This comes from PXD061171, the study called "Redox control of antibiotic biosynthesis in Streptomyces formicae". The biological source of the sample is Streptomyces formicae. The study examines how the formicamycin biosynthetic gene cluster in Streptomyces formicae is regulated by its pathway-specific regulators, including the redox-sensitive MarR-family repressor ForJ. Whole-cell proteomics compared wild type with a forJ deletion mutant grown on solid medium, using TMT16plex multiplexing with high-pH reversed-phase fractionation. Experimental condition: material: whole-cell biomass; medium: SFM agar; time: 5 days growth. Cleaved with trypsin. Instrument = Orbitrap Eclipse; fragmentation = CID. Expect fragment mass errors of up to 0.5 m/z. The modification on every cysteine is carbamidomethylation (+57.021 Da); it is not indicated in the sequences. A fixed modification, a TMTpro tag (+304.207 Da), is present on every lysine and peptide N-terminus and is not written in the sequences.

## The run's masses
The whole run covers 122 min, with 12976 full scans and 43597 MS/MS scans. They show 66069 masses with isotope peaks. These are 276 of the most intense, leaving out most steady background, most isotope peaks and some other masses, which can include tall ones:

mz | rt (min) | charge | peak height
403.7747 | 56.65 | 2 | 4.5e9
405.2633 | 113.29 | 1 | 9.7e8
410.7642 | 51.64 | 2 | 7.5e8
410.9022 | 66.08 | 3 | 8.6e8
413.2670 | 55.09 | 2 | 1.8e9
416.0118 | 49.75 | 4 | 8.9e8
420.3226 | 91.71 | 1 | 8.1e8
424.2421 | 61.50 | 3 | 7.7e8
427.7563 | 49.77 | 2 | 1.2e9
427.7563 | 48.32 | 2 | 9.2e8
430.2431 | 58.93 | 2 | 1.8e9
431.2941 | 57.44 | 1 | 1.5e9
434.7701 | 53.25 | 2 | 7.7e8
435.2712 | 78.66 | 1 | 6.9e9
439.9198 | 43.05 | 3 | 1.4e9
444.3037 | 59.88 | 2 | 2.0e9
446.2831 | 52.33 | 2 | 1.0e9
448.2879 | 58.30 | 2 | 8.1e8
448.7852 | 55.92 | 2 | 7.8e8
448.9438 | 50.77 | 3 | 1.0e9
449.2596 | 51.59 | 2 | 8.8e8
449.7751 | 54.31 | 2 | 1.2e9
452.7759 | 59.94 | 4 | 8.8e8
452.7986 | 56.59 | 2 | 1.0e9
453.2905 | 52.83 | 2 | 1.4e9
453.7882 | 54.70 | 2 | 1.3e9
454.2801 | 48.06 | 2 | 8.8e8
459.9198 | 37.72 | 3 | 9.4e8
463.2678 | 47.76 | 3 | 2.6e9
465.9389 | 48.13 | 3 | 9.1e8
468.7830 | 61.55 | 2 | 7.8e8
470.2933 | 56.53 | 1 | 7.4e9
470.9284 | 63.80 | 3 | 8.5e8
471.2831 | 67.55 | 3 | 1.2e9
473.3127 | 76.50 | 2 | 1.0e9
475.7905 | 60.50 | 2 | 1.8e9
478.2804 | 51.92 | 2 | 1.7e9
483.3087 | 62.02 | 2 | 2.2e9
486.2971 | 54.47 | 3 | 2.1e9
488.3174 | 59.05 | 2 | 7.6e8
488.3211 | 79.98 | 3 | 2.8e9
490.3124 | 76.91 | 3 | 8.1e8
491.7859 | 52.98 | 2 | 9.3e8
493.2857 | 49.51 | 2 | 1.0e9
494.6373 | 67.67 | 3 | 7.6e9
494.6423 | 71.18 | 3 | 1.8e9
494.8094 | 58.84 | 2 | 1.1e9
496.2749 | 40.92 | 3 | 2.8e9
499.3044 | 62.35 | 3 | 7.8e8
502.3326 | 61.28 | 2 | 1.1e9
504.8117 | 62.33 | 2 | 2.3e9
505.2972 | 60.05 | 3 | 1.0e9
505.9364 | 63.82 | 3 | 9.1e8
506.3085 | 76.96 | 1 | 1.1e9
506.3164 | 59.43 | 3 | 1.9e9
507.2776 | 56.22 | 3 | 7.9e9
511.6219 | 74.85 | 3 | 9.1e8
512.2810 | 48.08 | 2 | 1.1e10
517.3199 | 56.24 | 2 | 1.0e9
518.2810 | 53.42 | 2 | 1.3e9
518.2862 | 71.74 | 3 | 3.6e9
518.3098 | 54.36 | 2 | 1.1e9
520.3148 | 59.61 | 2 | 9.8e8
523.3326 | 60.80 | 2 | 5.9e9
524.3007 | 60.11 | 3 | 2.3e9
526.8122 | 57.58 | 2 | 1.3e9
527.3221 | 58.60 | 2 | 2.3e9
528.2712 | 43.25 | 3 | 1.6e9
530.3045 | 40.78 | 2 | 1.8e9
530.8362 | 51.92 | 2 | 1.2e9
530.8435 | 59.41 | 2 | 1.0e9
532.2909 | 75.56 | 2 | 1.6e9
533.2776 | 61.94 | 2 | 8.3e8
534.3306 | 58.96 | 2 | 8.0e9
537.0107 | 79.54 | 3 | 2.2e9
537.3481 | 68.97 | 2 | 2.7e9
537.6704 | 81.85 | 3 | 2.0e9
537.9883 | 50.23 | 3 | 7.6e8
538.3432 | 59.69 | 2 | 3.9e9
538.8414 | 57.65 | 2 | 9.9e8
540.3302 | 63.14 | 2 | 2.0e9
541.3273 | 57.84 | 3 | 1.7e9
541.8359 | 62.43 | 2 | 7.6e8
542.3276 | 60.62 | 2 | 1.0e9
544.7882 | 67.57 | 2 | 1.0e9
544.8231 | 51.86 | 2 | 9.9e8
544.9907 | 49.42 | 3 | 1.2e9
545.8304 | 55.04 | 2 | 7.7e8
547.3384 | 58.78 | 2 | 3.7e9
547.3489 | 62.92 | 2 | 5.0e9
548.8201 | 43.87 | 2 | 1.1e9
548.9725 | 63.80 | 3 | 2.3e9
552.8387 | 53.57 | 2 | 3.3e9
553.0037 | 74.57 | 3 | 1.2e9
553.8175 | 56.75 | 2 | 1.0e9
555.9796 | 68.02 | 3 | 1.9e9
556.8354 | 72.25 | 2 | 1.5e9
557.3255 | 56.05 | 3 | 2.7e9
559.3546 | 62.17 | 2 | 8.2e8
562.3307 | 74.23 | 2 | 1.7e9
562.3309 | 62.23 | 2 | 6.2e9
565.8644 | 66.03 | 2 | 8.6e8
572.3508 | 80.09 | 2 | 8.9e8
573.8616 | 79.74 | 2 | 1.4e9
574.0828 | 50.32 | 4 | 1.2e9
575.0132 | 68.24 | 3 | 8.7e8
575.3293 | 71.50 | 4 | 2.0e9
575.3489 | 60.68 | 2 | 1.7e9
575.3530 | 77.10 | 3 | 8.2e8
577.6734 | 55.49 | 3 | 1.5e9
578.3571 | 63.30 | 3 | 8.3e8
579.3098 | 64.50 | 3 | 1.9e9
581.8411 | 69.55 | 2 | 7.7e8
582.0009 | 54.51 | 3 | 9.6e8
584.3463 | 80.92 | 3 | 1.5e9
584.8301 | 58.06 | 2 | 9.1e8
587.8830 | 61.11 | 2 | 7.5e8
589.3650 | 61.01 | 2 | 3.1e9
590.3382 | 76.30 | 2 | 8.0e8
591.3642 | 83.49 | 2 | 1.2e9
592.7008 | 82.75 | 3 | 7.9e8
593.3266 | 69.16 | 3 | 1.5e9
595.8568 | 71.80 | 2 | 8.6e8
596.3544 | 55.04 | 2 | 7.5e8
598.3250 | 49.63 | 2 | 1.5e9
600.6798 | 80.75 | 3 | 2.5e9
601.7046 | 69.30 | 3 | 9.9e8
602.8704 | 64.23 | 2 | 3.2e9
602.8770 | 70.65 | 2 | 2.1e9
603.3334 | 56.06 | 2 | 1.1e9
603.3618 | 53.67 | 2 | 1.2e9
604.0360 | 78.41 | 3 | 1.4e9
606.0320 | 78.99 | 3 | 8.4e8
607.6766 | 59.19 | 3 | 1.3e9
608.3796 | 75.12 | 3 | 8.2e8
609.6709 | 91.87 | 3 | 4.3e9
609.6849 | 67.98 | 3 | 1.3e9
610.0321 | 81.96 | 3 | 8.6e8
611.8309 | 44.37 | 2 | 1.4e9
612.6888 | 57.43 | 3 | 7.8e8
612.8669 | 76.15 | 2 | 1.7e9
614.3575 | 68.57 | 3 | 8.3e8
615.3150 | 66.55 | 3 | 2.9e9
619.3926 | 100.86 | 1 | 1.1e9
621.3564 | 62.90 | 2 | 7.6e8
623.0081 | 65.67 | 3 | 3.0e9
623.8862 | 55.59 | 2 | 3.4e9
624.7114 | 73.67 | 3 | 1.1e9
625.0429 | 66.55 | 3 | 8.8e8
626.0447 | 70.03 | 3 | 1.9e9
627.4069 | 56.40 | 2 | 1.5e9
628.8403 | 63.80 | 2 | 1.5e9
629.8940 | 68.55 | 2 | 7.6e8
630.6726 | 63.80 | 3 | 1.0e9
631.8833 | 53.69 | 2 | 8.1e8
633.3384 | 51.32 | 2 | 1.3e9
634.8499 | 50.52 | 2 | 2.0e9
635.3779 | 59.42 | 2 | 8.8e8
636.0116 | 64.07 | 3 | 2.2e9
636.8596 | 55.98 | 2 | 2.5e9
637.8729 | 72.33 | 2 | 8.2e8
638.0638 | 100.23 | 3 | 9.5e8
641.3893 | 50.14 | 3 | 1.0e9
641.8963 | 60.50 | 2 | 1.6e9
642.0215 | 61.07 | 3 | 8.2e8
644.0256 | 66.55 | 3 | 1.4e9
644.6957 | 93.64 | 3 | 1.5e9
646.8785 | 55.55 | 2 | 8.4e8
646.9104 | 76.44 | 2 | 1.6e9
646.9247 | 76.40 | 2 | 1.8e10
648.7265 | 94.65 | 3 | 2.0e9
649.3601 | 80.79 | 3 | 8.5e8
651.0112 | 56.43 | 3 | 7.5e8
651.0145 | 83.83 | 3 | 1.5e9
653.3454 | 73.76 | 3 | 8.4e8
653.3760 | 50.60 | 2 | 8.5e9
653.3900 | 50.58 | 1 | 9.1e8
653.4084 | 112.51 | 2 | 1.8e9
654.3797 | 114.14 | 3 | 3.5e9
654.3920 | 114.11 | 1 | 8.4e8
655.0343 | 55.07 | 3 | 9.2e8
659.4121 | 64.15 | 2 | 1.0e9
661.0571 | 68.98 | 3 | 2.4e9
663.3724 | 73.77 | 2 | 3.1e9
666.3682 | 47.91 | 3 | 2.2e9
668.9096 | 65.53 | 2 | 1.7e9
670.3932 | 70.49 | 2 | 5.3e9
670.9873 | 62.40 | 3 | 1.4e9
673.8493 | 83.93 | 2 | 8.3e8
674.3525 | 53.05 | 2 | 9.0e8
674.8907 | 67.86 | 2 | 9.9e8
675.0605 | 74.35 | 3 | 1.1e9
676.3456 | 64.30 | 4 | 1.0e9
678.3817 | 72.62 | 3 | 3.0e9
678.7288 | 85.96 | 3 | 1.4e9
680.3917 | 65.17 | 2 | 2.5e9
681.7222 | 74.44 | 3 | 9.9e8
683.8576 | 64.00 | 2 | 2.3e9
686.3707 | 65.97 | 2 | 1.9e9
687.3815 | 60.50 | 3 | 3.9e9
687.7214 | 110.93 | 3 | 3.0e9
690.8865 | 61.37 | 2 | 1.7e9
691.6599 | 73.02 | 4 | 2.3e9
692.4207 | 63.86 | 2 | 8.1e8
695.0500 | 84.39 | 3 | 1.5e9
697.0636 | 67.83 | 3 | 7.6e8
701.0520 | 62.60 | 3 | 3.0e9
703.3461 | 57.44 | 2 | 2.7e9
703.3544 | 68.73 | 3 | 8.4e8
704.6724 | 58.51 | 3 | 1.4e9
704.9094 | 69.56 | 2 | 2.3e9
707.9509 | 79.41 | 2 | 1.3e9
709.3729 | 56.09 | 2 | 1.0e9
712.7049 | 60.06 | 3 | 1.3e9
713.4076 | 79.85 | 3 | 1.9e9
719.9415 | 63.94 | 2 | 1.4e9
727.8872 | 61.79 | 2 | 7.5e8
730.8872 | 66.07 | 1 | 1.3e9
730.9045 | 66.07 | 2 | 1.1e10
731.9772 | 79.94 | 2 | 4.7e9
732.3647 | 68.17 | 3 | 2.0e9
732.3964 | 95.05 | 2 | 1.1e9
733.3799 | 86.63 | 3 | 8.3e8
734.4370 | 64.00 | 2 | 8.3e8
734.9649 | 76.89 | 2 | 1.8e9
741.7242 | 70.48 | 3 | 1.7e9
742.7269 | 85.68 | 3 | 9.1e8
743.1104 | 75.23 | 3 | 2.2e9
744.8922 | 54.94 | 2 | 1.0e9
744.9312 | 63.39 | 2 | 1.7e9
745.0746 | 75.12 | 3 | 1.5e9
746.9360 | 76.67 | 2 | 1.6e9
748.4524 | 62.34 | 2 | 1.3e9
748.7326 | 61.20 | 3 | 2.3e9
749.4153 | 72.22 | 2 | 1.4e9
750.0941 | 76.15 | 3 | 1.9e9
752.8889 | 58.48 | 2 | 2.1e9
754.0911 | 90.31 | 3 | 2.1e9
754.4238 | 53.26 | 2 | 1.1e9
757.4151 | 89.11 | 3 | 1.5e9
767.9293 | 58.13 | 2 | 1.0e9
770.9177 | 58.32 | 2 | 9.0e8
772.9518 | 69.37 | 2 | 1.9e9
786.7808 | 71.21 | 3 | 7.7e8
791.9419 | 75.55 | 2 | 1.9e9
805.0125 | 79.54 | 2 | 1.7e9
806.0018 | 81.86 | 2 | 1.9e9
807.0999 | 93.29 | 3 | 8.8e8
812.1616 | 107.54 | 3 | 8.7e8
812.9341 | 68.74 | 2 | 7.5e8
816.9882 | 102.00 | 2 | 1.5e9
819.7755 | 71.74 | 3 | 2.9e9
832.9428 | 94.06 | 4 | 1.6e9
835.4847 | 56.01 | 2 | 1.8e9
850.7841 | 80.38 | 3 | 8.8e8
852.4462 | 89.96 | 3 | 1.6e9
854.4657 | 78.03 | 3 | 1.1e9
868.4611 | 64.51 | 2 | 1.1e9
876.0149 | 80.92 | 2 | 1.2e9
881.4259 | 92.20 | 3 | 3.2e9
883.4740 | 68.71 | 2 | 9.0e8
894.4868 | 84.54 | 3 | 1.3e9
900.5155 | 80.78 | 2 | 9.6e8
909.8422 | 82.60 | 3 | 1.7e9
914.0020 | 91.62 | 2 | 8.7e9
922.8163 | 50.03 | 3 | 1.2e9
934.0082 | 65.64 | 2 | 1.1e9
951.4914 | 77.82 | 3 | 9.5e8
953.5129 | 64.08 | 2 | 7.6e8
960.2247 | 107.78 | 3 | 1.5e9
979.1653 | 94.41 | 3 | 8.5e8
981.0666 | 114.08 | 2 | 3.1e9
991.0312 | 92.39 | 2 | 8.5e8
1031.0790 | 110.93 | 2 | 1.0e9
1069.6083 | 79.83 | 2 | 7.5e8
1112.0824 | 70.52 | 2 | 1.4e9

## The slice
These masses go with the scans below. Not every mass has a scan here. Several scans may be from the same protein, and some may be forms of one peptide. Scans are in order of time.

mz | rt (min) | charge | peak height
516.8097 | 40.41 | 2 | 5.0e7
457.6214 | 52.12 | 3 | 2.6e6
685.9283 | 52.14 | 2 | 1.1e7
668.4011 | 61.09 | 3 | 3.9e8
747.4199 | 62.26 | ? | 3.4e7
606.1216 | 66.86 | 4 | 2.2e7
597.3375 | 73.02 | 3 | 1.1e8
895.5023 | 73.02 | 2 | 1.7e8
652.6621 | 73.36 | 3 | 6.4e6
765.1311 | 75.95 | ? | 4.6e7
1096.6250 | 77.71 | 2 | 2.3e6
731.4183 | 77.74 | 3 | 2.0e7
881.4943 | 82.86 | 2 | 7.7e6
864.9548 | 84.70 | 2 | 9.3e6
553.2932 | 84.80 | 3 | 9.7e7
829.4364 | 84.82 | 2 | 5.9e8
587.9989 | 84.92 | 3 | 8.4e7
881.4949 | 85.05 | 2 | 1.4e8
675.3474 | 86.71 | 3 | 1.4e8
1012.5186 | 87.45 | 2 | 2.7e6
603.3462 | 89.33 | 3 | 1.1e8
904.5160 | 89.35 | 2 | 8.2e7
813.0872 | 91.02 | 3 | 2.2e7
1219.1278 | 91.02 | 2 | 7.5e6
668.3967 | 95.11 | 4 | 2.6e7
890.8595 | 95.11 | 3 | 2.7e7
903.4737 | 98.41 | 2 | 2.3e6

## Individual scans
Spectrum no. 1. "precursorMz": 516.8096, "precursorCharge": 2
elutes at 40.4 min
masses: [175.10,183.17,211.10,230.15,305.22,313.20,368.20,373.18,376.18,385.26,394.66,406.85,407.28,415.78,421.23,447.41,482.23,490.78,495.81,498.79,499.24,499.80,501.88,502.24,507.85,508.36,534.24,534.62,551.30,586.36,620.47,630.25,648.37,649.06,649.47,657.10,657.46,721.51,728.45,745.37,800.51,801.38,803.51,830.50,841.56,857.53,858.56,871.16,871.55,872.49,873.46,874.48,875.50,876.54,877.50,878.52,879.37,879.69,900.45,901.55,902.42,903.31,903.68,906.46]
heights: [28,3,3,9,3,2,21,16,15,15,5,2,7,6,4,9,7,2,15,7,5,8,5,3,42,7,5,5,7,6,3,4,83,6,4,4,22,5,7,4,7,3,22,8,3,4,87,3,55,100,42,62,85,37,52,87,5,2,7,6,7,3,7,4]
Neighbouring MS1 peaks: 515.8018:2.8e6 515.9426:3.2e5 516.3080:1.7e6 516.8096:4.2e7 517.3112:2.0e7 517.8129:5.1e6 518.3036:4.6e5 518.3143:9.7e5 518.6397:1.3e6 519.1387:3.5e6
Rank 1: AASNPIR
P(correct): 0.99
Peak identities: y(1) at 175.10; y(3)-NH3 at 368.20; b(1) at 376.18; y(3) at 385.26; b(2) at 447.41; y(4) at 499.24; prec-H2O 2+ at 507.85; b(3) at 534.24; y(5) at 586.36; b(4) at 648.37; y(6) at 657.46; b(5)-NH3 at 728.45; b(5) at 745.37; b(6)-NH3 at 841.56; b(6) at 858.56

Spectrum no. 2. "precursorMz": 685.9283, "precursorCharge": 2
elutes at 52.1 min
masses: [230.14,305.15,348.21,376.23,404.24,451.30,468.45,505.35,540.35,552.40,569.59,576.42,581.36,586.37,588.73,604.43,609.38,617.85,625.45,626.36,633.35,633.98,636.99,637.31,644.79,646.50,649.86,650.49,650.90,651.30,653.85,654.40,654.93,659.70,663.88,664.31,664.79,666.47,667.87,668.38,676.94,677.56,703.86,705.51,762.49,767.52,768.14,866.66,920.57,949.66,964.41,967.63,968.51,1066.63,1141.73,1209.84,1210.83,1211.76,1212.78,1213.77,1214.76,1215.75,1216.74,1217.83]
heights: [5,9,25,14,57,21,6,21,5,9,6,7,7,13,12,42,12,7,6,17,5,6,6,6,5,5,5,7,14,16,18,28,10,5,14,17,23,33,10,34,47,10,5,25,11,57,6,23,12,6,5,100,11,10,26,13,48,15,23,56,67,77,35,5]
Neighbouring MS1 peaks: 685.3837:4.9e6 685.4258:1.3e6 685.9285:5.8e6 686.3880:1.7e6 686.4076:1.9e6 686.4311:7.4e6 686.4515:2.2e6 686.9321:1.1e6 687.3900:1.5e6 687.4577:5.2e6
Rank 1: VTVTGGTK
P(correct): 0.99
Peak identities: b(1) at 404.24; y(1) at 451.30; b(2) at 505.35; y(2) at 552.40; a(3) at 576.42; b(3)-H2O at 586.37; b(3) at 604.43; y(3) at 609.38; y(4) at 666.47; prec-H2O 2+ at 676.94; b(4) at 705.51; b(5) at 762.49; y(5) at 767.52; y(6) at 866.66; b(7) at 920.57; y(7)-H2O at 949.66; y(7) at 967.63; y(7) M+1 at 968.51

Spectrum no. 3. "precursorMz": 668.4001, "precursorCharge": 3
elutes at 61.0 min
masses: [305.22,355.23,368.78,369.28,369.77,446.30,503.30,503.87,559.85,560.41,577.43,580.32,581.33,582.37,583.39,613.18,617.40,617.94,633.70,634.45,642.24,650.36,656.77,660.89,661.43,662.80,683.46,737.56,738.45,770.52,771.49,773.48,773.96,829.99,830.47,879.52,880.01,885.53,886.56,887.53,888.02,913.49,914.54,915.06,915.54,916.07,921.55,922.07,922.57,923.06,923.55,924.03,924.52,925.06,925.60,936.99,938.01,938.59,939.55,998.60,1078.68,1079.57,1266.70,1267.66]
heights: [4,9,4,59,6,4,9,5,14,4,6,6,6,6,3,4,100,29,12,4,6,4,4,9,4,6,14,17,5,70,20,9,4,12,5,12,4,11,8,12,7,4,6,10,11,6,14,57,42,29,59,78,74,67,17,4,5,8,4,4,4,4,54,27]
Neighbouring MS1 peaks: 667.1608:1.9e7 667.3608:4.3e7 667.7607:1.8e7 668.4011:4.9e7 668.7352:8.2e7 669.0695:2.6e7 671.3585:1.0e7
Rank 1: KPGNLDSPGALVAR
P(correct): 0.99
Peak identities: b(1) 2+ at 369.28; b(3) 2+ at 446.30; b(4) 2+ at 503.30; b(5) 2+ at 559.85; b(6) 2+ at 617.40; y(13) 2+ at 633.70; b(7) 2+ at 660.89; y(7) at 683.46; b(1) at 737.56; b(1) M+1 at 738.45; y(8) at 770.52; y(8) M+1 at 771.49; b(10) 2+ at 773.48; b(11) 2+ at 829.99; b(12) 2+ at 879.52; y(9) at 885.53; b(13) 2+ at 915.54; y(10) at 998.60; y(13) at 1266.70; y(13) M+1 at 1267.66

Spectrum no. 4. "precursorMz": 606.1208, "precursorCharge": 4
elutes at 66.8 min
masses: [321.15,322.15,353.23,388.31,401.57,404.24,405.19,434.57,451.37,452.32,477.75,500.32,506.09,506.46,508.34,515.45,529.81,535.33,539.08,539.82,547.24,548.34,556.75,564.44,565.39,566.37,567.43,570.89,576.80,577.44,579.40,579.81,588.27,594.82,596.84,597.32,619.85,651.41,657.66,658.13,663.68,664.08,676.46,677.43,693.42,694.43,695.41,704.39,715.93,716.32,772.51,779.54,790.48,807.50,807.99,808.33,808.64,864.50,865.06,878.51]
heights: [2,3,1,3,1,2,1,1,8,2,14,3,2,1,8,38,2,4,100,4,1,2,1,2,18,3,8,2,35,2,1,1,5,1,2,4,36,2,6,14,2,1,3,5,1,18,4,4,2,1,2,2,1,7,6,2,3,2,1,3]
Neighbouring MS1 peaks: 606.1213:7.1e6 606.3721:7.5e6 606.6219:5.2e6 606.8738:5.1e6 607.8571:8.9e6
Rank 1: KLSAGHVELAIENK
P(correct): 0.99
Peak identities: y(1) at 451.37; y(1) M+1 at 452.32; b(8) 3+ at 477.75; b(9) 3+ at 515.45; b(10) 3+ at 539.08; y(2) at 565.39; y(2) M+1 at 566.37; b(11) 3+ at 576.80; b(12) 3+ at 619.85; b(13) 3+ at 658.13; y(3)-H2O at 676.46; y(3)-NH3 at 677.43; y(3) at 694.43; y(3) M+1 at 695.41; b(8) 2+ at 715.93; y(4) at 807.50; b(10) 2+ at 807.99; y(5) at 878.51

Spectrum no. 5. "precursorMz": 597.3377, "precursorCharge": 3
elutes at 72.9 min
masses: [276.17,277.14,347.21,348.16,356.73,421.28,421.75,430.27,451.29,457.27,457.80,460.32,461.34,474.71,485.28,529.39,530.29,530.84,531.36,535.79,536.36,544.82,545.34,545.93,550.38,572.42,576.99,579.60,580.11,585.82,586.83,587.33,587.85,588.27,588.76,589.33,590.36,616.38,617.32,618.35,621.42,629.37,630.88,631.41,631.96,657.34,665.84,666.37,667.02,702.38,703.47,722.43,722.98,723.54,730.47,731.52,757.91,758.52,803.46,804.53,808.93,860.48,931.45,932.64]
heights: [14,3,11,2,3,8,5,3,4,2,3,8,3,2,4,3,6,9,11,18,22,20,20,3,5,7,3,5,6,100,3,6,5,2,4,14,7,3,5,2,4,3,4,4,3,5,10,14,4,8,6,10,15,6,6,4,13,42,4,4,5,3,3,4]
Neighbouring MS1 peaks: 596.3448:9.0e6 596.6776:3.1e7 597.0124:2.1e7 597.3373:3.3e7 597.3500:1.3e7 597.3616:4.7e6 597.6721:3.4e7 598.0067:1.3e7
Rank 1: GPLGTEQTLELATR
P(correct): 0.99
Peak identities: y(2) at 276.17; y(3) at 347.21; y(4) at 460.32; y(4) M+1 at 461.34; y(9) 2+ at 530.84; b(8)-H2O 2+ at 535.79; b(8) 2+ at 544.82; b(3) at 572.42; y(5) at 589.33; y(5) M+1 at 590.36; b(4) at 629.37; b(10) 2+ at 665.84; y(6) at 702.38; b(11) 2+ at 722.43; b(5) at 730.47; b(5) M+1 at 731.52; b(12) 2+ at 757.91; y(7) at 803.46; y(8) at 931.45

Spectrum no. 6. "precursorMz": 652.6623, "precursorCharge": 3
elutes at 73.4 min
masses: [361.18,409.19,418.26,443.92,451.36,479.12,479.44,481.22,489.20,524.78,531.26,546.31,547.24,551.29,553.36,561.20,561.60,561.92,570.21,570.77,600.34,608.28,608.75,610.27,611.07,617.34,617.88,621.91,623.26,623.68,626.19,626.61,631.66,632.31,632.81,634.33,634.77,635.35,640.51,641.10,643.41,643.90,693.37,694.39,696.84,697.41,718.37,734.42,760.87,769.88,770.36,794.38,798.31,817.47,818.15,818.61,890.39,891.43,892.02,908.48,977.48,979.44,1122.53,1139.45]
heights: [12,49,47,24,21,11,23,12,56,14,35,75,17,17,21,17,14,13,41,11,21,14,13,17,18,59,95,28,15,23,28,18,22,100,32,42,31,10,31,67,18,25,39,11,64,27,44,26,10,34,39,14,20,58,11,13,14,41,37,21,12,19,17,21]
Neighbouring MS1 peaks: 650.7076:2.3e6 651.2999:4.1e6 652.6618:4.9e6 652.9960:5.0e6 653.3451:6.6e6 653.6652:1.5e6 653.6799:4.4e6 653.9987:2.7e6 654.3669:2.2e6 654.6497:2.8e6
Rank 1: AVADGVCANTFGAGWR
P(correct): 0.99
Peak identities: y(2) at 361.18; y(3) at 418.26; y(4) at 489.20; b(8) 2+ at 524.78; y(5) or b(3) at 546.31; y(10) 2+ at 570.21; b(10) 2+ at 632.31; b(4)-H2O at 643.41; y(6) at 693.37; y(6) M+1 at 694.39; b(11)-H2O 2+ or y(13)-H2O 2+ at 696.84; b(5) at 718.37; b(12) 2+ at 734.42; b(13)-H2O 2+ at 760.87; b(13) 2+ at 770.36; y(7) at 794.38; b(14) 2+ at 798.31; b(6) at 817.47; b(15) 2+ at 891.43; y(8) at 908.48; b(7) at 977.48; y(9) at 979.44; y(10) at 1139.45

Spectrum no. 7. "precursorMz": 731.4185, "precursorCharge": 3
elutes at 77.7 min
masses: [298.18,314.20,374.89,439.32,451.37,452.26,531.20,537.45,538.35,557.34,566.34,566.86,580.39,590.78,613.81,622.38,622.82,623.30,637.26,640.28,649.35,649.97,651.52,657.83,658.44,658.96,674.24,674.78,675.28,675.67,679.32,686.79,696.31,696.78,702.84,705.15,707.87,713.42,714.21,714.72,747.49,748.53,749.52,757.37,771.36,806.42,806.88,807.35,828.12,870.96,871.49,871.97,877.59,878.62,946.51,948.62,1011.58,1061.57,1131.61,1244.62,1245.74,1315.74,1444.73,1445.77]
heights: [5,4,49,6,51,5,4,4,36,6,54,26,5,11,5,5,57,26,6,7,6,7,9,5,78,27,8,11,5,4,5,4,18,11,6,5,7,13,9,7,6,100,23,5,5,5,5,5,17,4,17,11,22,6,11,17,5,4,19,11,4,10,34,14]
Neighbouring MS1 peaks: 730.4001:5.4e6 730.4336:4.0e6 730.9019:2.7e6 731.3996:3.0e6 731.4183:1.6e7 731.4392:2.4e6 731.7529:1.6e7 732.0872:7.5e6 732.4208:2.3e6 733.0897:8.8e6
Rank 1: ELQDGVNALAEPLSK
P(correct): 0.99
Peak identities: y(4) 2+ at 374.89; y(5) 2+ at 439.32; y(1) at 451.37; y(1) M+1 at 452.26; y(2) at 538.35; b(8)-H2O 2+ at 557.34; b(8) 2+ at 566.34; b(9)-H2O 2+ at 613.81; b(9) 2+ at 622.82; b(10)-H2O 2+ at 649.35; y(3) at 651.52; b(10) 2+ at 658.44; y(4) at 748.53; y(4) M+1 at 749.52; b(12) 2+ at 771.36; b(13) 2+ at 828.12; y(5) at 877.59; y(5) M+1 at 878.62; b(6) at 946.51; y(6) at 948.62; y(7) at 1061.57; b(8) at 1131.61; b(9) at 1244.62; b(9) M+1 at 1245.74; b(10) at 1315.74; b(11) at 1444.73; b(11) M+1 at 1445.77

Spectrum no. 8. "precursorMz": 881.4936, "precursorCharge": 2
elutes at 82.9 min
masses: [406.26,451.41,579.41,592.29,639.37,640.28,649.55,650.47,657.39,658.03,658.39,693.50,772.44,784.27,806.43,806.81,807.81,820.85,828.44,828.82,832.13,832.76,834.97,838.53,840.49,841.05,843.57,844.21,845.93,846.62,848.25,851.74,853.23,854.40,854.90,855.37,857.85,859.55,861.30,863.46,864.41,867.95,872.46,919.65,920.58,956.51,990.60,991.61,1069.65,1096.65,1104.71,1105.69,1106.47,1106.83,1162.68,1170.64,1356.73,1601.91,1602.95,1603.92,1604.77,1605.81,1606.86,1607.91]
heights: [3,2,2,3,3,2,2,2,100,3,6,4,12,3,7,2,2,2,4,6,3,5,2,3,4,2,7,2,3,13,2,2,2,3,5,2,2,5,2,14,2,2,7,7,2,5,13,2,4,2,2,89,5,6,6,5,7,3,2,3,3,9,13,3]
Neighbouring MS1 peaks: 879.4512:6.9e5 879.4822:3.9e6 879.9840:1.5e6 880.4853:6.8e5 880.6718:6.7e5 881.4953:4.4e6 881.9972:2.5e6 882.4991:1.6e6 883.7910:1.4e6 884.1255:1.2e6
Rank 1: TWTLLADGPAGTVR
P(correct): 0.99
Peak identities: b(1) at 406.26; b(2) at 592.29; y(7)-H2O at 639.37; y(7) at 657.39; b(3) at 693.50; y(8) at 772.44; b(4) at 806.43; y(9) at 843.57; b(5) at 919.65; b(5) M+1 at 920.58; y(10) at 956.51; b(6) at 990.60; b(6) M+1 at 991.61; y(11) at 1069.65; b(7) at 1105.69; b(8) at 1162.68; y(12) at 1170.64; y(13) at 1356.73

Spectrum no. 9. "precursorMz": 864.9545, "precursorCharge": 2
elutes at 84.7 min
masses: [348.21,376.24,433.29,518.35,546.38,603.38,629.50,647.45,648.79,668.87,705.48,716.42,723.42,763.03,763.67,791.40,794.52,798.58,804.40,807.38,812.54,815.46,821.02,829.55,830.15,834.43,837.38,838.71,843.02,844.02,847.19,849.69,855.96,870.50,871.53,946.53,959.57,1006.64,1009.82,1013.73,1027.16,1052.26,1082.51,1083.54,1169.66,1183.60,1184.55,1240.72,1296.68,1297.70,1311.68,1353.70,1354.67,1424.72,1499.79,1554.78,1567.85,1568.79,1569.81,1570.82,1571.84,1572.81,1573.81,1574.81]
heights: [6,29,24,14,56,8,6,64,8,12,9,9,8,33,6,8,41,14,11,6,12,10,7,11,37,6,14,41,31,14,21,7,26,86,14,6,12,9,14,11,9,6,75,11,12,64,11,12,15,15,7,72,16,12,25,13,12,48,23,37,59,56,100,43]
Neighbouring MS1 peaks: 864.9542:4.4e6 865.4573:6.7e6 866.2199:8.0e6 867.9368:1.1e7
Rank 1: AGITPDFYAGWAR
P(correct): 0.99
Peak identities: a(1) at 348.21; b(1) at 376.24; b(2) at 433.29; a(3) at 518.35; b(3) at 546.38; b(4)-H2O at 629.50; b(4) at 647.45; y(11) 2+ at 648.79; a(5) at 716.42; y(6) at 723.42; prec-H2O 2+ at 855.96; y(7) at 870.50; y(7) M+1 at 871.53; b(7) at 1006.64; y(9) at 1082.51; y(9) M+1 at 1083.54; b(8) at 1169.66; y(10) at 1183.60; y(10) M+1 at 1184.55; b(9) at 1240.72; y(11) at 1296.68; y(12) at 1353.70; y(12) M+1 at 1354.67; b(12) at 1554.78

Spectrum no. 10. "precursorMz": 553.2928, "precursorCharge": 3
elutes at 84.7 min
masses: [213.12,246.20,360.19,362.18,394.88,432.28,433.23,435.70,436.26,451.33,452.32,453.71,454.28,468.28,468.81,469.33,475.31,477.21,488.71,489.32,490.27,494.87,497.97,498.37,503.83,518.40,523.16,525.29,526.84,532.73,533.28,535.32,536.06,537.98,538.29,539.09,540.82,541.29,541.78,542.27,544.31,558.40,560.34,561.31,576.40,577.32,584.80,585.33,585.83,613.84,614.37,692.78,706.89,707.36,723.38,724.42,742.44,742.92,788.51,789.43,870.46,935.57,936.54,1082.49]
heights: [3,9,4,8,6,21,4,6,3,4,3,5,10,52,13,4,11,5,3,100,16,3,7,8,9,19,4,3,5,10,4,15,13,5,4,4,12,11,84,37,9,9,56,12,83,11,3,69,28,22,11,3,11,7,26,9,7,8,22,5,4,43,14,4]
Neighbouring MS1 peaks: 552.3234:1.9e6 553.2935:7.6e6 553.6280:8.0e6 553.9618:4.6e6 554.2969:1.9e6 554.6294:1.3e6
Against scan 9, this peptide measures about 71.04 Da lighter. The peaks in common include that scan's y(6), y(7) and y(9). Shifted by that mass: that scan's b(3) to 475.31 (b(2) here), b(4) to 576.40 (b(3) here), b(7) to 935.57 (b(6) here).
Rank 1: GITPDFYAGWAR
P(correct): 0.99
Peak identities: y(2) at 246.20; b(1) or y(6) 2+ at 362.18; y(3) at 432.28; y(3) M+1 at 433.23; y(7) 2+ at 435.70; b(6) 2+ at 468.28; b(2) at 475.31; y(4) at 489.32; y(4) M+1 at 490.27; b(7)-H2O 2+ at 540.82; y(9) 2+ at 541.78; b(3)-H2O at 558.40; y(5) at 560.34; y(5) M+1 at 561.31; b(3) at 576.40; b(3) M+1 at 577.32; b(8) 2+ at 585.33; b(9) 2+ at 613.84; b(10) 2+ at 706.89; y(6) at 723.38; y(6) M+1 at 724.42; b(11) 2+ at 742.44; b(5) at 788.51; b(5) M+1 at 789.43; y(7) at 870.46; b(6) at 935.57; b(6) M+1 at 936.54; y(9) at 1082.49

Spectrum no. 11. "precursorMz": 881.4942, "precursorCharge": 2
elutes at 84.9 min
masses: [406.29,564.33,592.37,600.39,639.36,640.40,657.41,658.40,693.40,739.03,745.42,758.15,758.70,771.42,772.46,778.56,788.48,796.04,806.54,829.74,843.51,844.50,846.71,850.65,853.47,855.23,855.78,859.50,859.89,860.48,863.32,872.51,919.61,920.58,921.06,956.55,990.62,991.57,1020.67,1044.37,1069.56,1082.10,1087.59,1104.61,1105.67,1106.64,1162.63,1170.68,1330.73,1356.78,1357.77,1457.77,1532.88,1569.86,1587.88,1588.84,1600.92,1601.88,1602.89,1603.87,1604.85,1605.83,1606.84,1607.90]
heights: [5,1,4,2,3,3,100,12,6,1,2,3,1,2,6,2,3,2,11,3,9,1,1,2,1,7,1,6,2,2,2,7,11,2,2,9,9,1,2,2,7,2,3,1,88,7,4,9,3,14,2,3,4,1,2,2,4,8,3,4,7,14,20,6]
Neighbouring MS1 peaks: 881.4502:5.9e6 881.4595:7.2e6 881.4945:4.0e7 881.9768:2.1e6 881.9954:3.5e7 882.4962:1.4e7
The same precursor as scan 8, but 2 min later. Recurring here: scan 8's b(8), y(7), y(8), y(9), y(10), y(11), y(12) and y(13).
Rank 1: TWTLLADGPAGTVR
P(correct): 0.99
Peak identities: b(1) at 406.29; b(2) at 592.37; y(6) at 600.39; y(7)-H2O at 639.36; y(7) at 657.41; y(7) M+1 at 658.40; b(3) at 693.40; y(8) at 772.46; b(4)-H2O at 788.48; b(4) at 806.54; y(9) at 843.51; y(9) M+1 at 844.50; prec-H2O 2+ at 872.51; b(5) at 919.61; b(5) M+1 at 920.58; y(10) at 956.55; b(6) at 990.62; b(6) M+1 at 991.57; y(11) at 1069.56; b(7)-H2O at 1087.59; b(7) at 1105.67; b(7) M+1 at 1106.64; b(8) at 1162.63; y(12) at 1170.68; b(10) at 1330.73; y(13) at 1356.78; y(13) M+1 at 1357.77; b(13)-H2O at 1569.86; b(13) at 1587.88; b(13) M+1 at 1588.84

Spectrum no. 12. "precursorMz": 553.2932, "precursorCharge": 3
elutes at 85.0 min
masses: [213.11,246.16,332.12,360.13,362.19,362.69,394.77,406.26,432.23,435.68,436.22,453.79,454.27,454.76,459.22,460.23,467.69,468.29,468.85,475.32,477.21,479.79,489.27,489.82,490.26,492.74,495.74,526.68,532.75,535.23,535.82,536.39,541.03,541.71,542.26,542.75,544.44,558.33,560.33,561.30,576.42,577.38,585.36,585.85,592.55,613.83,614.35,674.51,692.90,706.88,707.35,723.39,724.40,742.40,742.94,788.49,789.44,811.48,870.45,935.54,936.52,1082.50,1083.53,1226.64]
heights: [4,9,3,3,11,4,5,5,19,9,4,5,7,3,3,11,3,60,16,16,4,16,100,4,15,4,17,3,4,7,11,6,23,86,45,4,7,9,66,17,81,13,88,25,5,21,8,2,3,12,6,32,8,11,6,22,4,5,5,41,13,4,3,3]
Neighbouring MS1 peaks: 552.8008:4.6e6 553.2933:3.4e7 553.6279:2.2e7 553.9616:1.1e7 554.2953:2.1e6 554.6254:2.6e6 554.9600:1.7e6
Same precursor as scan 10 and at about the same time. Shared peaks include that scan's y(3), y(4), y(5), y(6), y(7), y(7) 2+, y(9) and y(9) 2+.
Rank 1: GITPDFYAGWAR
P(correct): 0.99
Peak identities: y(2) at 246.16; b(1) or y(6) 2+ at 362.19; y(3) at 432.23; y(7) 2+ at 435.68; b(6) 2+ at 468.29; b(2) at 475.32; y(4) at 489.27; y(9)-H2O 2+ at 532.75; b(7)-H2O 2+ at 541.03; y(9) 2+ at 541.71; b(3)-H2O at 558.33; y(5) at 560.33; y(5) M+1 at 561.30; b(3) at 576.42; b(3) M+1 at 577.38; b(8) 2+ at 585.36; y(10) 2+ at 592.55; b(9) 2+ at 613.83; b(10) 2+ at 706.88; y(6) at 723.39; y(6) M+1 at 724.40; b(11) 2+ at 742.40; b(5) at 788.49; b(5) M+1 at 789.44; y(7) at 870.45; b(6) at 935.54; b(6) M+1 at 936.52; y(9) at 1082.50; y(9) M+1 at 1083.53; b(9) at 1226.64

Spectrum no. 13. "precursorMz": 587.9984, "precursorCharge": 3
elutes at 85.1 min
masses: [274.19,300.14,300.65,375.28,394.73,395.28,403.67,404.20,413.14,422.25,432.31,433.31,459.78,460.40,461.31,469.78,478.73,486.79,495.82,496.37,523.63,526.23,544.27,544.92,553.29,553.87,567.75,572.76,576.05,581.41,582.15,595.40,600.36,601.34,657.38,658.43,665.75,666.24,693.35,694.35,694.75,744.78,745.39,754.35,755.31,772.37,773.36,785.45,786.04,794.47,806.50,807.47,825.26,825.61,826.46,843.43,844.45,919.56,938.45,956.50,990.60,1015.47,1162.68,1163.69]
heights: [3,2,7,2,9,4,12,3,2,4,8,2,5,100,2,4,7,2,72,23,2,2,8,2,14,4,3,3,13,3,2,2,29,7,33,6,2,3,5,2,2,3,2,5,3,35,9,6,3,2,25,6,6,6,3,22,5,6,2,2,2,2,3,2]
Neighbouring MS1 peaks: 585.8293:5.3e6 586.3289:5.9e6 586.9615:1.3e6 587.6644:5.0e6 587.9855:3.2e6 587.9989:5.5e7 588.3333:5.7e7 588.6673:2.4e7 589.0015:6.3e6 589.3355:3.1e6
Same neutral mass as scan 11, in a different charge state and at about the same time. Recurring here: that scan's b(5), b(6), b(8), y(6), y(7), y(8), y(9) and y(10).
Rank 1: TWTLLADGPAGTVR
P(correct): 0.99
Peak identities: y(2) at 274.19; y(6) 2+ at 300.65; y(3) at 375.28; b(4) 2+ at 403.67; y(9) 2+ at 422.25; y(4) at 432.31; y(4) M+1 at 433.31; b(5) 2+ at 460.40; y(10) 2+ at 478.73; b(6) 2+ at 495.82; b(7)-H2O 2+ at 544.27; b(7) 2+ at 553.29; y(6) at 600.36; y(6) M+1 at 601.34; y(7) at 657.38; y(7) M+1 at 658.43; b(3) at 693.35; b(3) M+1 at 694.35; y(8)-H2O at 754.35; y(8)-H2O M+1 at 755.31; y(8) at 772.37; y(8) M+1 at 773.36; b(13)-H2O 2+ at 785.45; b(13) 2+ at 794.47; b(4) at 806.50; b(4) M+1 at 807.47; y(9) at 843.43; y(9) M+1 at 844.45; b(5) at 919.56; y(10) at 956.50; b(6) at 990.60; b(8) at 1162.68; b(8) M+1 at 1163.69

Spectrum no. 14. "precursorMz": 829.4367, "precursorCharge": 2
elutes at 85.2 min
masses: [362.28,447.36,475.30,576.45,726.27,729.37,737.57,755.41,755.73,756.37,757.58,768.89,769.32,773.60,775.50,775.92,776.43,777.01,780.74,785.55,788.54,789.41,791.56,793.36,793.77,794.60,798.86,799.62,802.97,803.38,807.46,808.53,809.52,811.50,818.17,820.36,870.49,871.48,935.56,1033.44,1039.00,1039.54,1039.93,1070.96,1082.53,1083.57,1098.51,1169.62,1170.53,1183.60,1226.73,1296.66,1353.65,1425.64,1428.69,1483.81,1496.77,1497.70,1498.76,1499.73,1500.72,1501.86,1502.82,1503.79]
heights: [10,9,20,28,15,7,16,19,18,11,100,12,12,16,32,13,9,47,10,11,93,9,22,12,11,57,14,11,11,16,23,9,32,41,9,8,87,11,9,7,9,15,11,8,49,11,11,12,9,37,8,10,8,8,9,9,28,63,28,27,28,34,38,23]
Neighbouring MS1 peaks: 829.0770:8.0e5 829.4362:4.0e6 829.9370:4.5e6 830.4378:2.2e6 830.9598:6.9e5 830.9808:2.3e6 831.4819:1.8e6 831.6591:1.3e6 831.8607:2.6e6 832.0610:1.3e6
The same neutral mass as scan 12, at another charge and at about the same time. Shared peaks include scan 12's b(2), b(3), b(5), b(6), b(9), y(7) and y(9).
Rank 1: GITPDFYAGWAR
P(correct): 0.99
Peak identities: b(1) at 362.28; a(2) at 447.36; b(2) at 475.30; b(3) at 576.45; b(5) at 788.54; b(5) M+1 at 789.41; prec-H2O 2+ at 820.36; y(7) at 870.49; y(7) M+1 at 871.48; b(6) at 935.56; y(9) at 1082.53; y(9) M+1 at 1083.57; b(7) at 1098.51; b(8) at 1169.62; b(8) M+1 at 1170.53; y(10) at 1183.60; b(9) at 1226.73; y(11) at 1296.66; b(11) at 1483.81

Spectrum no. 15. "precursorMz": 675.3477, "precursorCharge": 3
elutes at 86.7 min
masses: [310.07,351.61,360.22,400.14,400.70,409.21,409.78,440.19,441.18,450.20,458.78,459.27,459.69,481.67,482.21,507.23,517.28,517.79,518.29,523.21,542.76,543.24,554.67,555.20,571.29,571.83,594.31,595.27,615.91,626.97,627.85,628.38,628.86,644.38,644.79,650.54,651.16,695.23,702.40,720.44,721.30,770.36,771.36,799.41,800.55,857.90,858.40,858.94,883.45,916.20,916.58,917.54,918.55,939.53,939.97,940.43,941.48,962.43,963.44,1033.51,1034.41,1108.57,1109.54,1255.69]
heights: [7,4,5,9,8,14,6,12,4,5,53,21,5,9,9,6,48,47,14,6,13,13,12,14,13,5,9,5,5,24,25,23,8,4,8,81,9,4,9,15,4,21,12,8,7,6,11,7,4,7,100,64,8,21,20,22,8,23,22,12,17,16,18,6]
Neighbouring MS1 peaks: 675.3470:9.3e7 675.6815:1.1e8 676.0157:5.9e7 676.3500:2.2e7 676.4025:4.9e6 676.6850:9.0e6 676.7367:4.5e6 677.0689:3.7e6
Rank 1: VDNSPVPAGITPDFYAG
P(correct): 0.90
Peak identities: y(3) at 310.07; b(5) 2+ at 409.21; b(6) 2+ at 458.78; b(8) 2+ at 542.76; b(9) 2+ at 571.29; b(10) 2+ at 627.85; b(4)-H2O at 702.40; b(4) at 720.44; b(4) M+1 at 721.30; y(7) at 770.36; y(7) M+1 at 771.36; b(5)-H2O at 799.41; b(14) 2+ at 858.40; y(8) at 883.45; b(6) at 916.58; b(6) M+1 at 917.54; b(15) 2+ at 939.53; y(9) at 940.43; y(9) M+1 at 941.48; y(11) at 1108.57

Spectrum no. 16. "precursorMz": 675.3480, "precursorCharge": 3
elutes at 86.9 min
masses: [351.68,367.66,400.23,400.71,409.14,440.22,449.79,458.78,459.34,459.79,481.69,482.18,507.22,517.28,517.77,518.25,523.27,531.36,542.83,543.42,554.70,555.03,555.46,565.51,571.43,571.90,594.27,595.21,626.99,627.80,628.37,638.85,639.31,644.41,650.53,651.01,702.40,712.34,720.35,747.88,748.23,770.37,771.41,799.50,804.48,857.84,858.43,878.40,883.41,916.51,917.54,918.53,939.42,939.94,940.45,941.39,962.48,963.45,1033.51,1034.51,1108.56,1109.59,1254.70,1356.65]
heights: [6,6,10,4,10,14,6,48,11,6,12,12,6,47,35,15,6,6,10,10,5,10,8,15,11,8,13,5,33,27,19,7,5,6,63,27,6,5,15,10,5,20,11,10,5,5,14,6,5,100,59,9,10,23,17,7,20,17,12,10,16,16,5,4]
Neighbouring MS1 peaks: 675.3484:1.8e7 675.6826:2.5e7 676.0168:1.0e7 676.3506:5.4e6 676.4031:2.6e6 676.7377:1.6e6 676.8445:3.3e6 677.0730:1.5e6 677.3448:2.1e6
The same precursor as scan 15 and at about the same time. The peaks in common include that scan's b(8) 2+, b(9) 2+, b(14) 2+, b(15) 2+, y(7), y(8), y(9) and y(11).
Rank 1: VDNSPVPAGITPDFYAG
P(correct): 0.90
Peak identities: b(6) 2+ at 458.78; b(8) 2+ at 542.83; b(9) 2+ at 571.43; b(4)-H2O at 702.40; b(4) at 720.35; y(7) at 770.37; y(7) M+1 at 771.41; b(5)-H2O at 799.50; b(14) 2+ at 858.43; y(8) at 883.41; b(6) at 916.51; b(6) M+1 at 917.54; b(15) 2+ at 939.94; y(9) at 940.45; y(9) M+1 at 941.39; y(11) at 1108.56; b(10) at 1254.70

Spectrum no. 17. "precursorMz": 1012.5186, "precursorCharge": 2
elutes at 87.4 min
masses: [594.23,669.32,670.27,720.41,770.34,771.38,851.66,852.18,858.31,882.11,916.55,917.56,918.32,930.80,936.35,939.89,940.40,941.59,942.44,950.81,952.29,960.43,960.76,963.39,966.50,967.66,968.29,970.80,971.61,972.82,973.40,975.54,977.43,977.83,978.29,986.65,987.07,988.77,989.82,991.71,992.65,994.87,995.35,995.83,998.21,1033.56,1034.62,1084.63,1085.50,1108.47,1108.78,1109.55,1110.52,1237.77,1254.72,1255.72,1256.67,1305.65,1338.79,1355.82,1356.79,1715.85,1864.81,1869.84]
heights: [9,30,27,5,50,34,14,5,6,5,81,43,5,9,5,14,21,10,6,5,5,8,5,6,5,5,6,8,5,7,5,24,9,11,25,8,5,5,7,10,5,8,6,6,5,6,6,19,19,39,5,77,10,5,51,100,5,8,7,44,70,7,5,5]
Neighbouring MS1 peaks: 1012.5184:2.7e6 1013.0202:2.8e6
Same neutral mass as scan 16, in a different charge state. The peaks in common include scan 16's b(4), b(6), b(10), y(7), y(9) and y(11).
Rank 1: VDNSPVPAGITPDFYAG
P(correct): 0.80
Peak identities: y(6) at 669.32; b(4) at 720.41; y(7) at 770.34; b(6) at 916.55; b(6) M+1 at 917.56; y(9) at 940.40; y(9) M+1 at 941.59; b(8) at 1084.63; y(11) at 1108.47; b(10)-NH3 at 1237.77; b(10) at 1254.72; b(11)-NH3 at 1338.79; b(11) at 1355.82

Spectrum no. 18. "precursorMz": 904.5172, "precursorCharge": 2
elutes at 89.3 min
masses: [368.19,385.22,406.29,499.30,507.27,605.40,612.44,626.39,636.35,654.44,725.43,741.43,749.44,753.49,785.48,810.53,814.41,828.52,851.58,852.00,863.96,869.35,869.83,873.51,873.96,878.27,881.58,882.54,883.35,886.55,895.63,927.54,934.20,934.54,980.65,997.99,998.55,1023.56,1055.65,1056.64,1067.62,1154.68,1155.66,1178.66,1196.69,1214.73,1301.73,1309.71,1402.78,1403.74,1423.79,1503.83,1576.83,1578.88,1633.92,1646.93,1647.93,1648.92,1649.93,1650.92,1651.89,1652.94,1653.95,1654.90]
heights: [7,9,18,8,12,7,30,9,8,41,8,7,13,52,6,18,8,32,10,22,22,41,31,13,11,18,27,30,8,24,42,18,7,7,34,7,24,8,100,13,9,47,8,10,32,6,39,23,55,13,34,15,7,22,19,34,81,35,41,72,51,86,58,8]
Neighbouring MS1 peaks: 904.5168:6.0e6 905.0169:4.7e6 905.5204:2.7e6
Rank 1: TTFVGAVSEINPLR
P(correct): 0.99
Peak identities: y(3)-NH3 at 368.19; y(3) at 385.22; b(1) at 406.29; y(4) at 499.30; b(2) at 507.27; y(5) at 612.44; a(3) at 626.39; b(3)-H2O at 636.35; b(3) at 654.44; a(4) at 725.43; y(6) at 741.43; b(4) at 753.49; b(5) at 810.53; y(7) at 828.52; b(6) at 881.58; prec-H2O 2+ at 895.63; y(8) at 927.54; b(7) at 980.65; y(9) at 998.55; y(10) at 1055.65; y(10) M+1 at 1056.64; b(8) at 1067.62; y(11) at 1154.68; y(11) M+1 at 1155.66; b(9)-H2O at 1178.66; b(9) at 1196.69; y(12) at 1301.73; b(10) at 1309.71; y(13) at 1402.78; y(13) M+1 at 1403.74; b(11) at 1423.79; b(12)-NH3 at 1503.83; b(13) at 1633.92

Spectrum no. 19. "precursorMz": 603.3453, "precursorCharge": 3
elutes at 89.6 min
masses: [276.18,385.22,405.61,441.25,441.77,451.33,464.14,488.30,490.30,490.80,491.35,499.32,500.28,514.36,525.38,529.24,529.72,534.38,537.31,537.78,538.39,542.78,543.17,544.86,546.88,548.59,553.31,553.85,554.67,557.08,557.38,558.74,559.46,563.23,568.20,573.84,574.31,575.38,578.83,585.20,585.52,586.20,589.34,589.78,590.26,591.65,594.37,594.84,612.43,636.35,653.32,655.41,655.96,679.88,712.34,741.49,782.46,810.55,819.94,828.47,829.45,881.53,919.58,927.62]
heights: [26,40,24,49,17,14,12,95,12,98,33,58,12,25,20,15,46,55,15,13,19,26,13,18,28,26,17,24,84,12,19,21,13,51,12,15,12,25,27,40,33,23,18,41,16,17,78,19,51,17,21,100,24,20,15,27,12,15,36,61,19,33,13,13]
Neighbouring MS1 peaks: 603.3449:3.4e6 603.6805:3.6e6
Same neutral mass as scan 18, in a different charge state and at about the same time. The peaks in common include that scan's b(5), b(6), y(3), y(4), y(5), y(6), y(7) and y(8).
Rank 1: TTFVGAVSEINPLR
P(correct): 0.99
Peak identities: y(3) at 385.22; b(7) 2+ at 490.80; y(4) at 499.32; y(4) M+1 at 500.28; b(8) 2+ at 534.38; y(5)-H2O at 594.37; y(5) at 612.43; b(3)-H2O at 636.35; b(10) 2+ at 655.41; b(11) 2+ at 712.34; y(6) at 741.49; a(5) at 782.46; b(5) at 810.55; y(7) at 828.47; y(7) M+1 at 829.45; b(6) at 881.53; y(8) at 927.62

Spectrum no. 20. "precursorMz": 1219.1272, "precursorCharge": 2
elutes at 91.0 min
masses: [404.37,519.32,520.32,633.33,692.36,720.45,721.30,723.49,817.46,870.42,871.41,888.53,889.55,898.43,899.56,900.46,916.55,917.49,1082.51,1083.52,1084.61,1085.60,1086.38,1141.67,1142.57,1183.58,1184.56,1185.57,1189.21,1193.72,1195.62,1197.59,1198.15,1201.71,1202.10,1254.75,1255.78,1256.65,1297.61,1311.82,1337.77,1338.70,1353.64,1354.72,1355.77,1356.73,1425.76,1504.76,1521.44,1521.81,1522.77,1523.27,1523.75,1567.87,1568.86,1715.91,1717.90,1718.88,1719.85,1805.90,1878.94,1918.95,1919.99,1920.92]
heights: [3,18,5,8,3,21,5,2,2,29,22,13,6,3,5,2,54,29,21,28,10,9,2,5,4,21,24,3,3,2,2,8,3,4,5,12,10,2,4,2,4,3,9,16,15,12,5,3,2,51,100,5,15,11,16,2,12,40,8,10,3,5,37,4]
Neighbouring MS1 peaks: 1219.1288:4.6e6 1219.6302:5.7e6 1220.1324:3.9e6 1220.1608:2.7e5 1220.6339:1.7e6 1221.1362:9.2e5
Against scan 16, this peptide measures about 413.22 Da heavier. Shared peaks include that scan's b(4), b(6) and b(10). Moved by the same mass: scan 16's y(7) to 1183.58 (y(10) here), y(9) to 1353.64 (y(12) here), y(11) to 1521.81 (y(14) here).
Rank 1: VDNSPVPAGITPDFYAGWAR
P(correct): 0.99
Peak identities: b(1) at 404.37; b(2) at 519.32; b(2) M+1 at 520.32; b(3) at 633.33; a(4) at 692.36; b(4) at 720.45; b(4) M+1 at 721.30; y(6) at 723.49; b(5) at 817.46; y(7) at 870.42; a(6) at 888.53; b(6)-H2O at 898.43; b(6)-NH3 at 899.56; b(6)-NH3 M+1 at 900.46; b(6) at 916.55; b(6) M+1 at 917.49; y(9) at 1082.51; b(8) at 1084.61; b(9) at 1141.67; y(10) at 1183.58; b(10) at 1254.75; b(10) M+1 at 1255.78; b(11)-H2O at 1337.77; y(12) at 1353.64; y(14)-NH3 at 1504.76; y(14) at 1521.81; b(13) at 1567.87; y(16) at 1717.90; y(18) at 1918.95

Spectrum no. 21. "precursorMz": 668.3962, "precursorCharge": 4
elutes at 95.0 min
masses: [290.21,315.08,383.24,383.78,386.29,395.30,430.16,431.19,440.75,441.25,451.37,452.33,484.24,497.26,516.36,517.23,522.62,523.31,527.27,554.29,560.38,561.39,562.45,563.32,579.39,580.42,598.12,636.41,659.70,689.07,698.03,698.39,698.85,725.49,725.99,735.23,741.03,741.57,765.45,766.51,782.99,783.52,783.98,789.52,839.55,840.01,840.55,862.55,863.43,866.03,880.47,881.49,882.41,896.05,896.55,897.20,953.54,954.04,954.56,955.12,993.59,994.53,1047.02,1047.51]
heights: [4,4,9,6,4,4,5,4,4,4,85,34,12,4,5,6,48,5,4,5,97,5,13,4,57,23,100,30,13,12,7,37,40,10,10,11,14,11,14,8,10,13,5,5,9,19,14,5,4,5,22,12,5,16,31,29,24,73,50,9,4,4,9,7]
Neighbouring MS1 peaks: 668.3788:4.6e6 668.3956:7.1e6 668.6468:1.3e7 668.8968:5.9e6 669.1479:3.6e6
Rank 1: ALATQLDKDLLDWQK
P(correct): 0.99
Peak identities: y(2) 2+ at 290.21; y(3) 2+ at 383.24; y(4) 2+ at 440.75; y(1) at 451.37; y(1) M+1 at 452.33; y(5) 2+ at 497.26; b(3) at 560.38; y(2)-NH3 at 562.45; y(2)-NH3 M+1 at 563.32; y(2) at 579.39; y(2) M+1 at 580.42; b(8) 2+ at 725.49; y(3) at 765.45; y(3) M+1 at 766.51; b(9) 2+ at 782.99; b(5) at 789.52; b(10) 2+ at 839.55; y(4)-H2O at 862.55; y(4) at 880.47; y(4) M+1 at 881.49; b(11) 2+ at 896.05; b(12) 2+ at 954.04; y(5) at 993.59; b(13) 2+ or y(12)-H2O 2+ at 1047.02

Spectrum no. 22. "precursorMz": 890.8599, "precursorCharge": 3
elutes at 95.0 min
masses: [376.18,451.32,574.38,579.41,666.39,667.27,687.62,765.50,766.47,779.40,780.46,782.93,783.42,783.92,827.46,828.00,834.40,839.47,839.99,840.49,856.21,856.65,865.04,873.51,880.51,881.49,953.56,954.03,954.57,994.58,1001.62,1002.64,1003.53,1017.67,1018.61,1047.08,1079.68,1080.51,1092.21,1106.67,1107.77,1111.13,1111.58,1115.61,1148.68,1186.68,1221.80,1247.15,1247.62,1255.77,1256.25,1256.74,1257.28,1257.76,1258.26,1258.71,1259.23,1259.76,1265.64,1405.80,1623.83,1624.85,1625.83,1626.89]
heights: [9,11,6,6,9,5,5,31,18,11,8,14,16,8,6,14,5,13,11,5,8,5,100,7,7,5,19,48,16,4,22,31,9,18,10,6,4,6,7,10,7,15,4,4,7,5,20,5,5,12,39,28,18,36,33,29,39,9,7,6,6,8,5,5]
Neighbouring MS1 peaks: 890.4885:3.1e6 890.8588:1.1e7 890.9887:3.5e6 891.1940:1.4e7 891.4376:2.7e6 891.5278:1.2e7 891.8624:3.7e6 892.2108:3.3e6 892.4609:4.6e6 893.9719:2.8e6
Same neutral mass as scan 21, in a different charge state and at about the same time. Recurring here: scan 21's b(9) 2+, b(10) 2+, b(12) 2+, y(1), y(2), y(3) and y(4).
Rank 1: ALATQLDKDLLDWQK
P(correct): 0.99
Peak identities: b(1) at 376.18; y(1) at 451.32; y(2) at 579.41; y(3) at 765.50; y(3) M+1 at 766.47; b(9) 2+ at 783.42; y(8) 2+ at 827.46; b(10) 2+ at 839.47; y(4) at 880.51; y(4) M+1 at 881.49; b(12) 2+ at 954.03; b(7) at 1017.67; b(7) M+1 at 1018.61; y(6) at 1106.67; y(6) M+1 at 1107.77; b(14) 2+ at 1111.13; y(7) at 1221.80

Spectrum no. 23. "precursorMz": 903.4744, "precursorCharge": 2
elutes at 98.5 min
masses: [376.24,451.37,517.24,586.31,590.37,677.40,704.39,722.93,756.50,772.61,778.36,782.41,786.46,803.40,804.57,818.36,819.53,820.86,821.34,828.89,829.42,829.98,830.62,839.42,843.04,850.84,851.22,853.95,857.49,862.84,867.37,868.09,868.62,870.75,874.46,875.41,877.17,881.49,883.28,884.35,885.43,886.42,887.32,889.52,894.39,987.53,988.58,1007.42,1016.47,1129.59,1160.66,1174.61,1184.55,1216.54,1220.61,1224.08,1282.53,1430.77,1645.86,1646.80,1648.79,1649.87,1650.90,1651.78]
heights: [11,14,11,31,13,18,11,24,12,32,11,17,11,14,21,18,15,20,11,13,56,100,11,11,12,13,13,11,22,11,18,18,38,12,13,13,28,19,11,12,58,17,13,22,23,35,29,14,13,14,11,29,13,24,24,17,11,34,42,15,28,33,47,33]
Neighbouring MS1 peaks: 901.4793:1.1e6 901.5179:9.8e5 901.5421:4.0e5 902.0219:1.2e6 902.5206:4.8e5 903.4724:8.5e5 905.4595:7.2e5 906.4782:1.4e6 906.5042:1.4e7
Rank 1: ATLSLDWETYFR
P(correct): 0.99
Peak identities: b(1) at 376.24; y(6) 2+ at 451.37; y(4) at 586.31; b(3) at 590.37; b(4) at 677.40; b(5)-H2O at 772.61; y(6)-NH3 at 884.35; prec-H2O 2+ at 894.39; y(7) at 1016.47; y(8) at 1129.59; y(9) at 1216.54; b(8) at 1220.61; y(11) at 1430.77

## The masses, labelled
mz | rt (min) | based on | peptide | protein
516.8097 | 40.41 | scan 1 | AASNPIR | Flagellar hook-length control protein FliK (A0A291QM47)
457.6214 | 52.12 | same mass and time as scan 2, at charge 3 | VTVTGGTK | Ferrous iron transport periplasmic protein EfeO, contains peptidase-M75 domain and (Frequently) cupredoxin-like domain (A0A291Q6D4)
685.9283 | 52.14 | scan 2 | VTVTGGTK | Ferrous iron transport periplasmic protein EfeO, contains peptidase-M75 domain and (Frequently) cupredoxin-like domain (A0A291Q6D4)
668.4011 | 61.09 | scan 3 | KPGNLDSPGALVAR | Mycothiol-dependent maleylpyruvate isomerase metal-binding domain-containing protein (A0A291QCD9)
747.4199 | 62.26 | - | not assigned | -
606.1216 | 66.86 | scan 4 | KLSAGHVELAIENK | Ferrous iron transport periplasmic protein EfeO, contains peptidase-M75 domain and (Frequently) cupredoxin-like domain (A0A291Q6D4)
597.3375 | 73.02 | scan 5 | GPLGTEQTLELATR | Mycothiol-dependent maleylpyruvate isomerase metal-binding domain-containing protein (A0A291QCD9)
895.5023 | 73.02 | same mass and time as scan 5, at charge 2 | GPLGTEQTLELATR | Mycothiol-dependent maleylpyruvate isomerase metal-binding domain-containing protein (A0A291QCD9)
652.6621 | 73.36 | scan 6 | AVADGVCANTFGAGWR | Flagellar hook-length control protein FliK (A0A291QM47)
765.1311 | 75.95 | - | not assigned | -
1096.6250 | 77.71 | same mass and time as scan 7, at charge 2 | ELQDGVNALAEPLSK | Ferrous iron transport periplasmic protein EfeO, contains peptidase-M75 domain and (Frequently) cupredoxin-like domain (A0A291Q6D4)
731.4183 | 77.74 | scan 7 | ELQDGVNALAEPLSK | Ferrous iron transport periplasmic protein EfeO, contains peptidase-M75 domain and (Frequently) cupredoxin-like domain (A0A291Q6D4)
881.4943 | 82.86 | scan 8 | TWTLLADGPAGTVR | Flagellar hook-length control protein FliK (A0A291QM47)
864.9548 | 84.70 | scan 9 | AGITPDFYAGWAR | Flagellar hook-length control protein FliK (A0A291QM47)
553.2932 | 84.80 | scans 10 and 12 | GITPDFYAGWAR | Flagellar hook-length control protein FliK (A0A291QM47)
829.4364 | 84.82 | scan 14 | GITPDFYAGWAR | Flagellar hook-length control protein FliK (A0A291QM47)
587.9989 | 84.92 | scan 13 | TWTLLADGPAGTVR | Flagellar hook-length control protein FliK (A0A291QM47)
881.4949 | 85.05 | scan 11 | TWTLLADGPAGTVR | Flagellar hook-length control protein FliK (A0A291QM47)
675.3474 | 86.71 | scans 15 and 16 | VDNSPVPAGITPDFYAG | Flagellar hook-length control protein FliK (A0A291QM47)
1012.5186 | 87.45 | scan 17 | VDNSPVPAGITPDFYAG (uncertain) | Flagellar hook-length control protein FliK (A0A291QM47), if the peptide is right
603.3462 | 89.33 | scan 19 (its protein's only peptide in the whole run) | TTFVGAVSEINPLR | ATP/GTP-binding protein (A0A291QGU1) (rests on one peptide)
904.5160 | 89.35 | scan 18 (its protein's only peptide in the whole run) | TTFVGAVSEINPLR | ATP/GTP-binding protein (A0A291QGU1) (rests on one peptide)
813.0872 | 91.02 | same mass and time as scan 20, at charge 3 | VDNSPVPAGITPDFYAGWAR | Flagellar hook-length control protein FliK (A0A291QM47)
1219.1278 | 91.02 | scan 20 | VDNSPVPAGITPDFYAGWAR | Flagellar hook-length control protein FliK (A0A291QM47)
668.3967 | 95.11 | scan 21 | ALATQLDKDLLDWQK | Ferrous iron transport periplasmic protein EfeO, contains peptidase-M75 domain and (Frequently) cupredoxin-like domain (A0A291Q6D4)
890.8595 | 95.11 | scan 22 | ALATQLDKDLLDWQK | Ferrous iron transport periplasmic protein EfeO, contains peptidase-M75 domain and (Frequently) cupredoxin-like domain (A0A291Q6D4)
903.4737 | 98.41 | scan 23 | ATLSLDWETYFR | Mycothiol-dependent maleylpyruvate isomerase metal-binding domain-containing protein (A0A291QCD9)

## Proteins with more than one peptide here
- Scans 1, 6, 8, 9, 10, 11, 12, 13, 14, 15, 16 and 20: 7 peptides of Flagellar hook-length control protein FliK (KY5_7610, A0A291QM47). These scans cover residues 40-53, 80-99, 103-109 and 117-132 of its 178 residues. Scan 17 may belong here too.
- Scans 2, 4, 7, 21 and 22: 4 peptides of Ferrous iron transport periplasmic protein EfeO, contains peptidase-M75 domain and (Frequently) cupredoxin-like domain (KY5_2273, A0A291Q6D4). These scans cover residues 56-69, 126-133, 245-259 and 368-382 of its 391 residues.
- Scans 3, 5 and 23: 3 peptides of Mycothiol-dependent maleylpyruvate isomerase metal-binding domain-containing protein (KY5_4139c, A0A291QCD9). These scans cover residues 126-139, 158-171 and 228-239 of its 274 residues.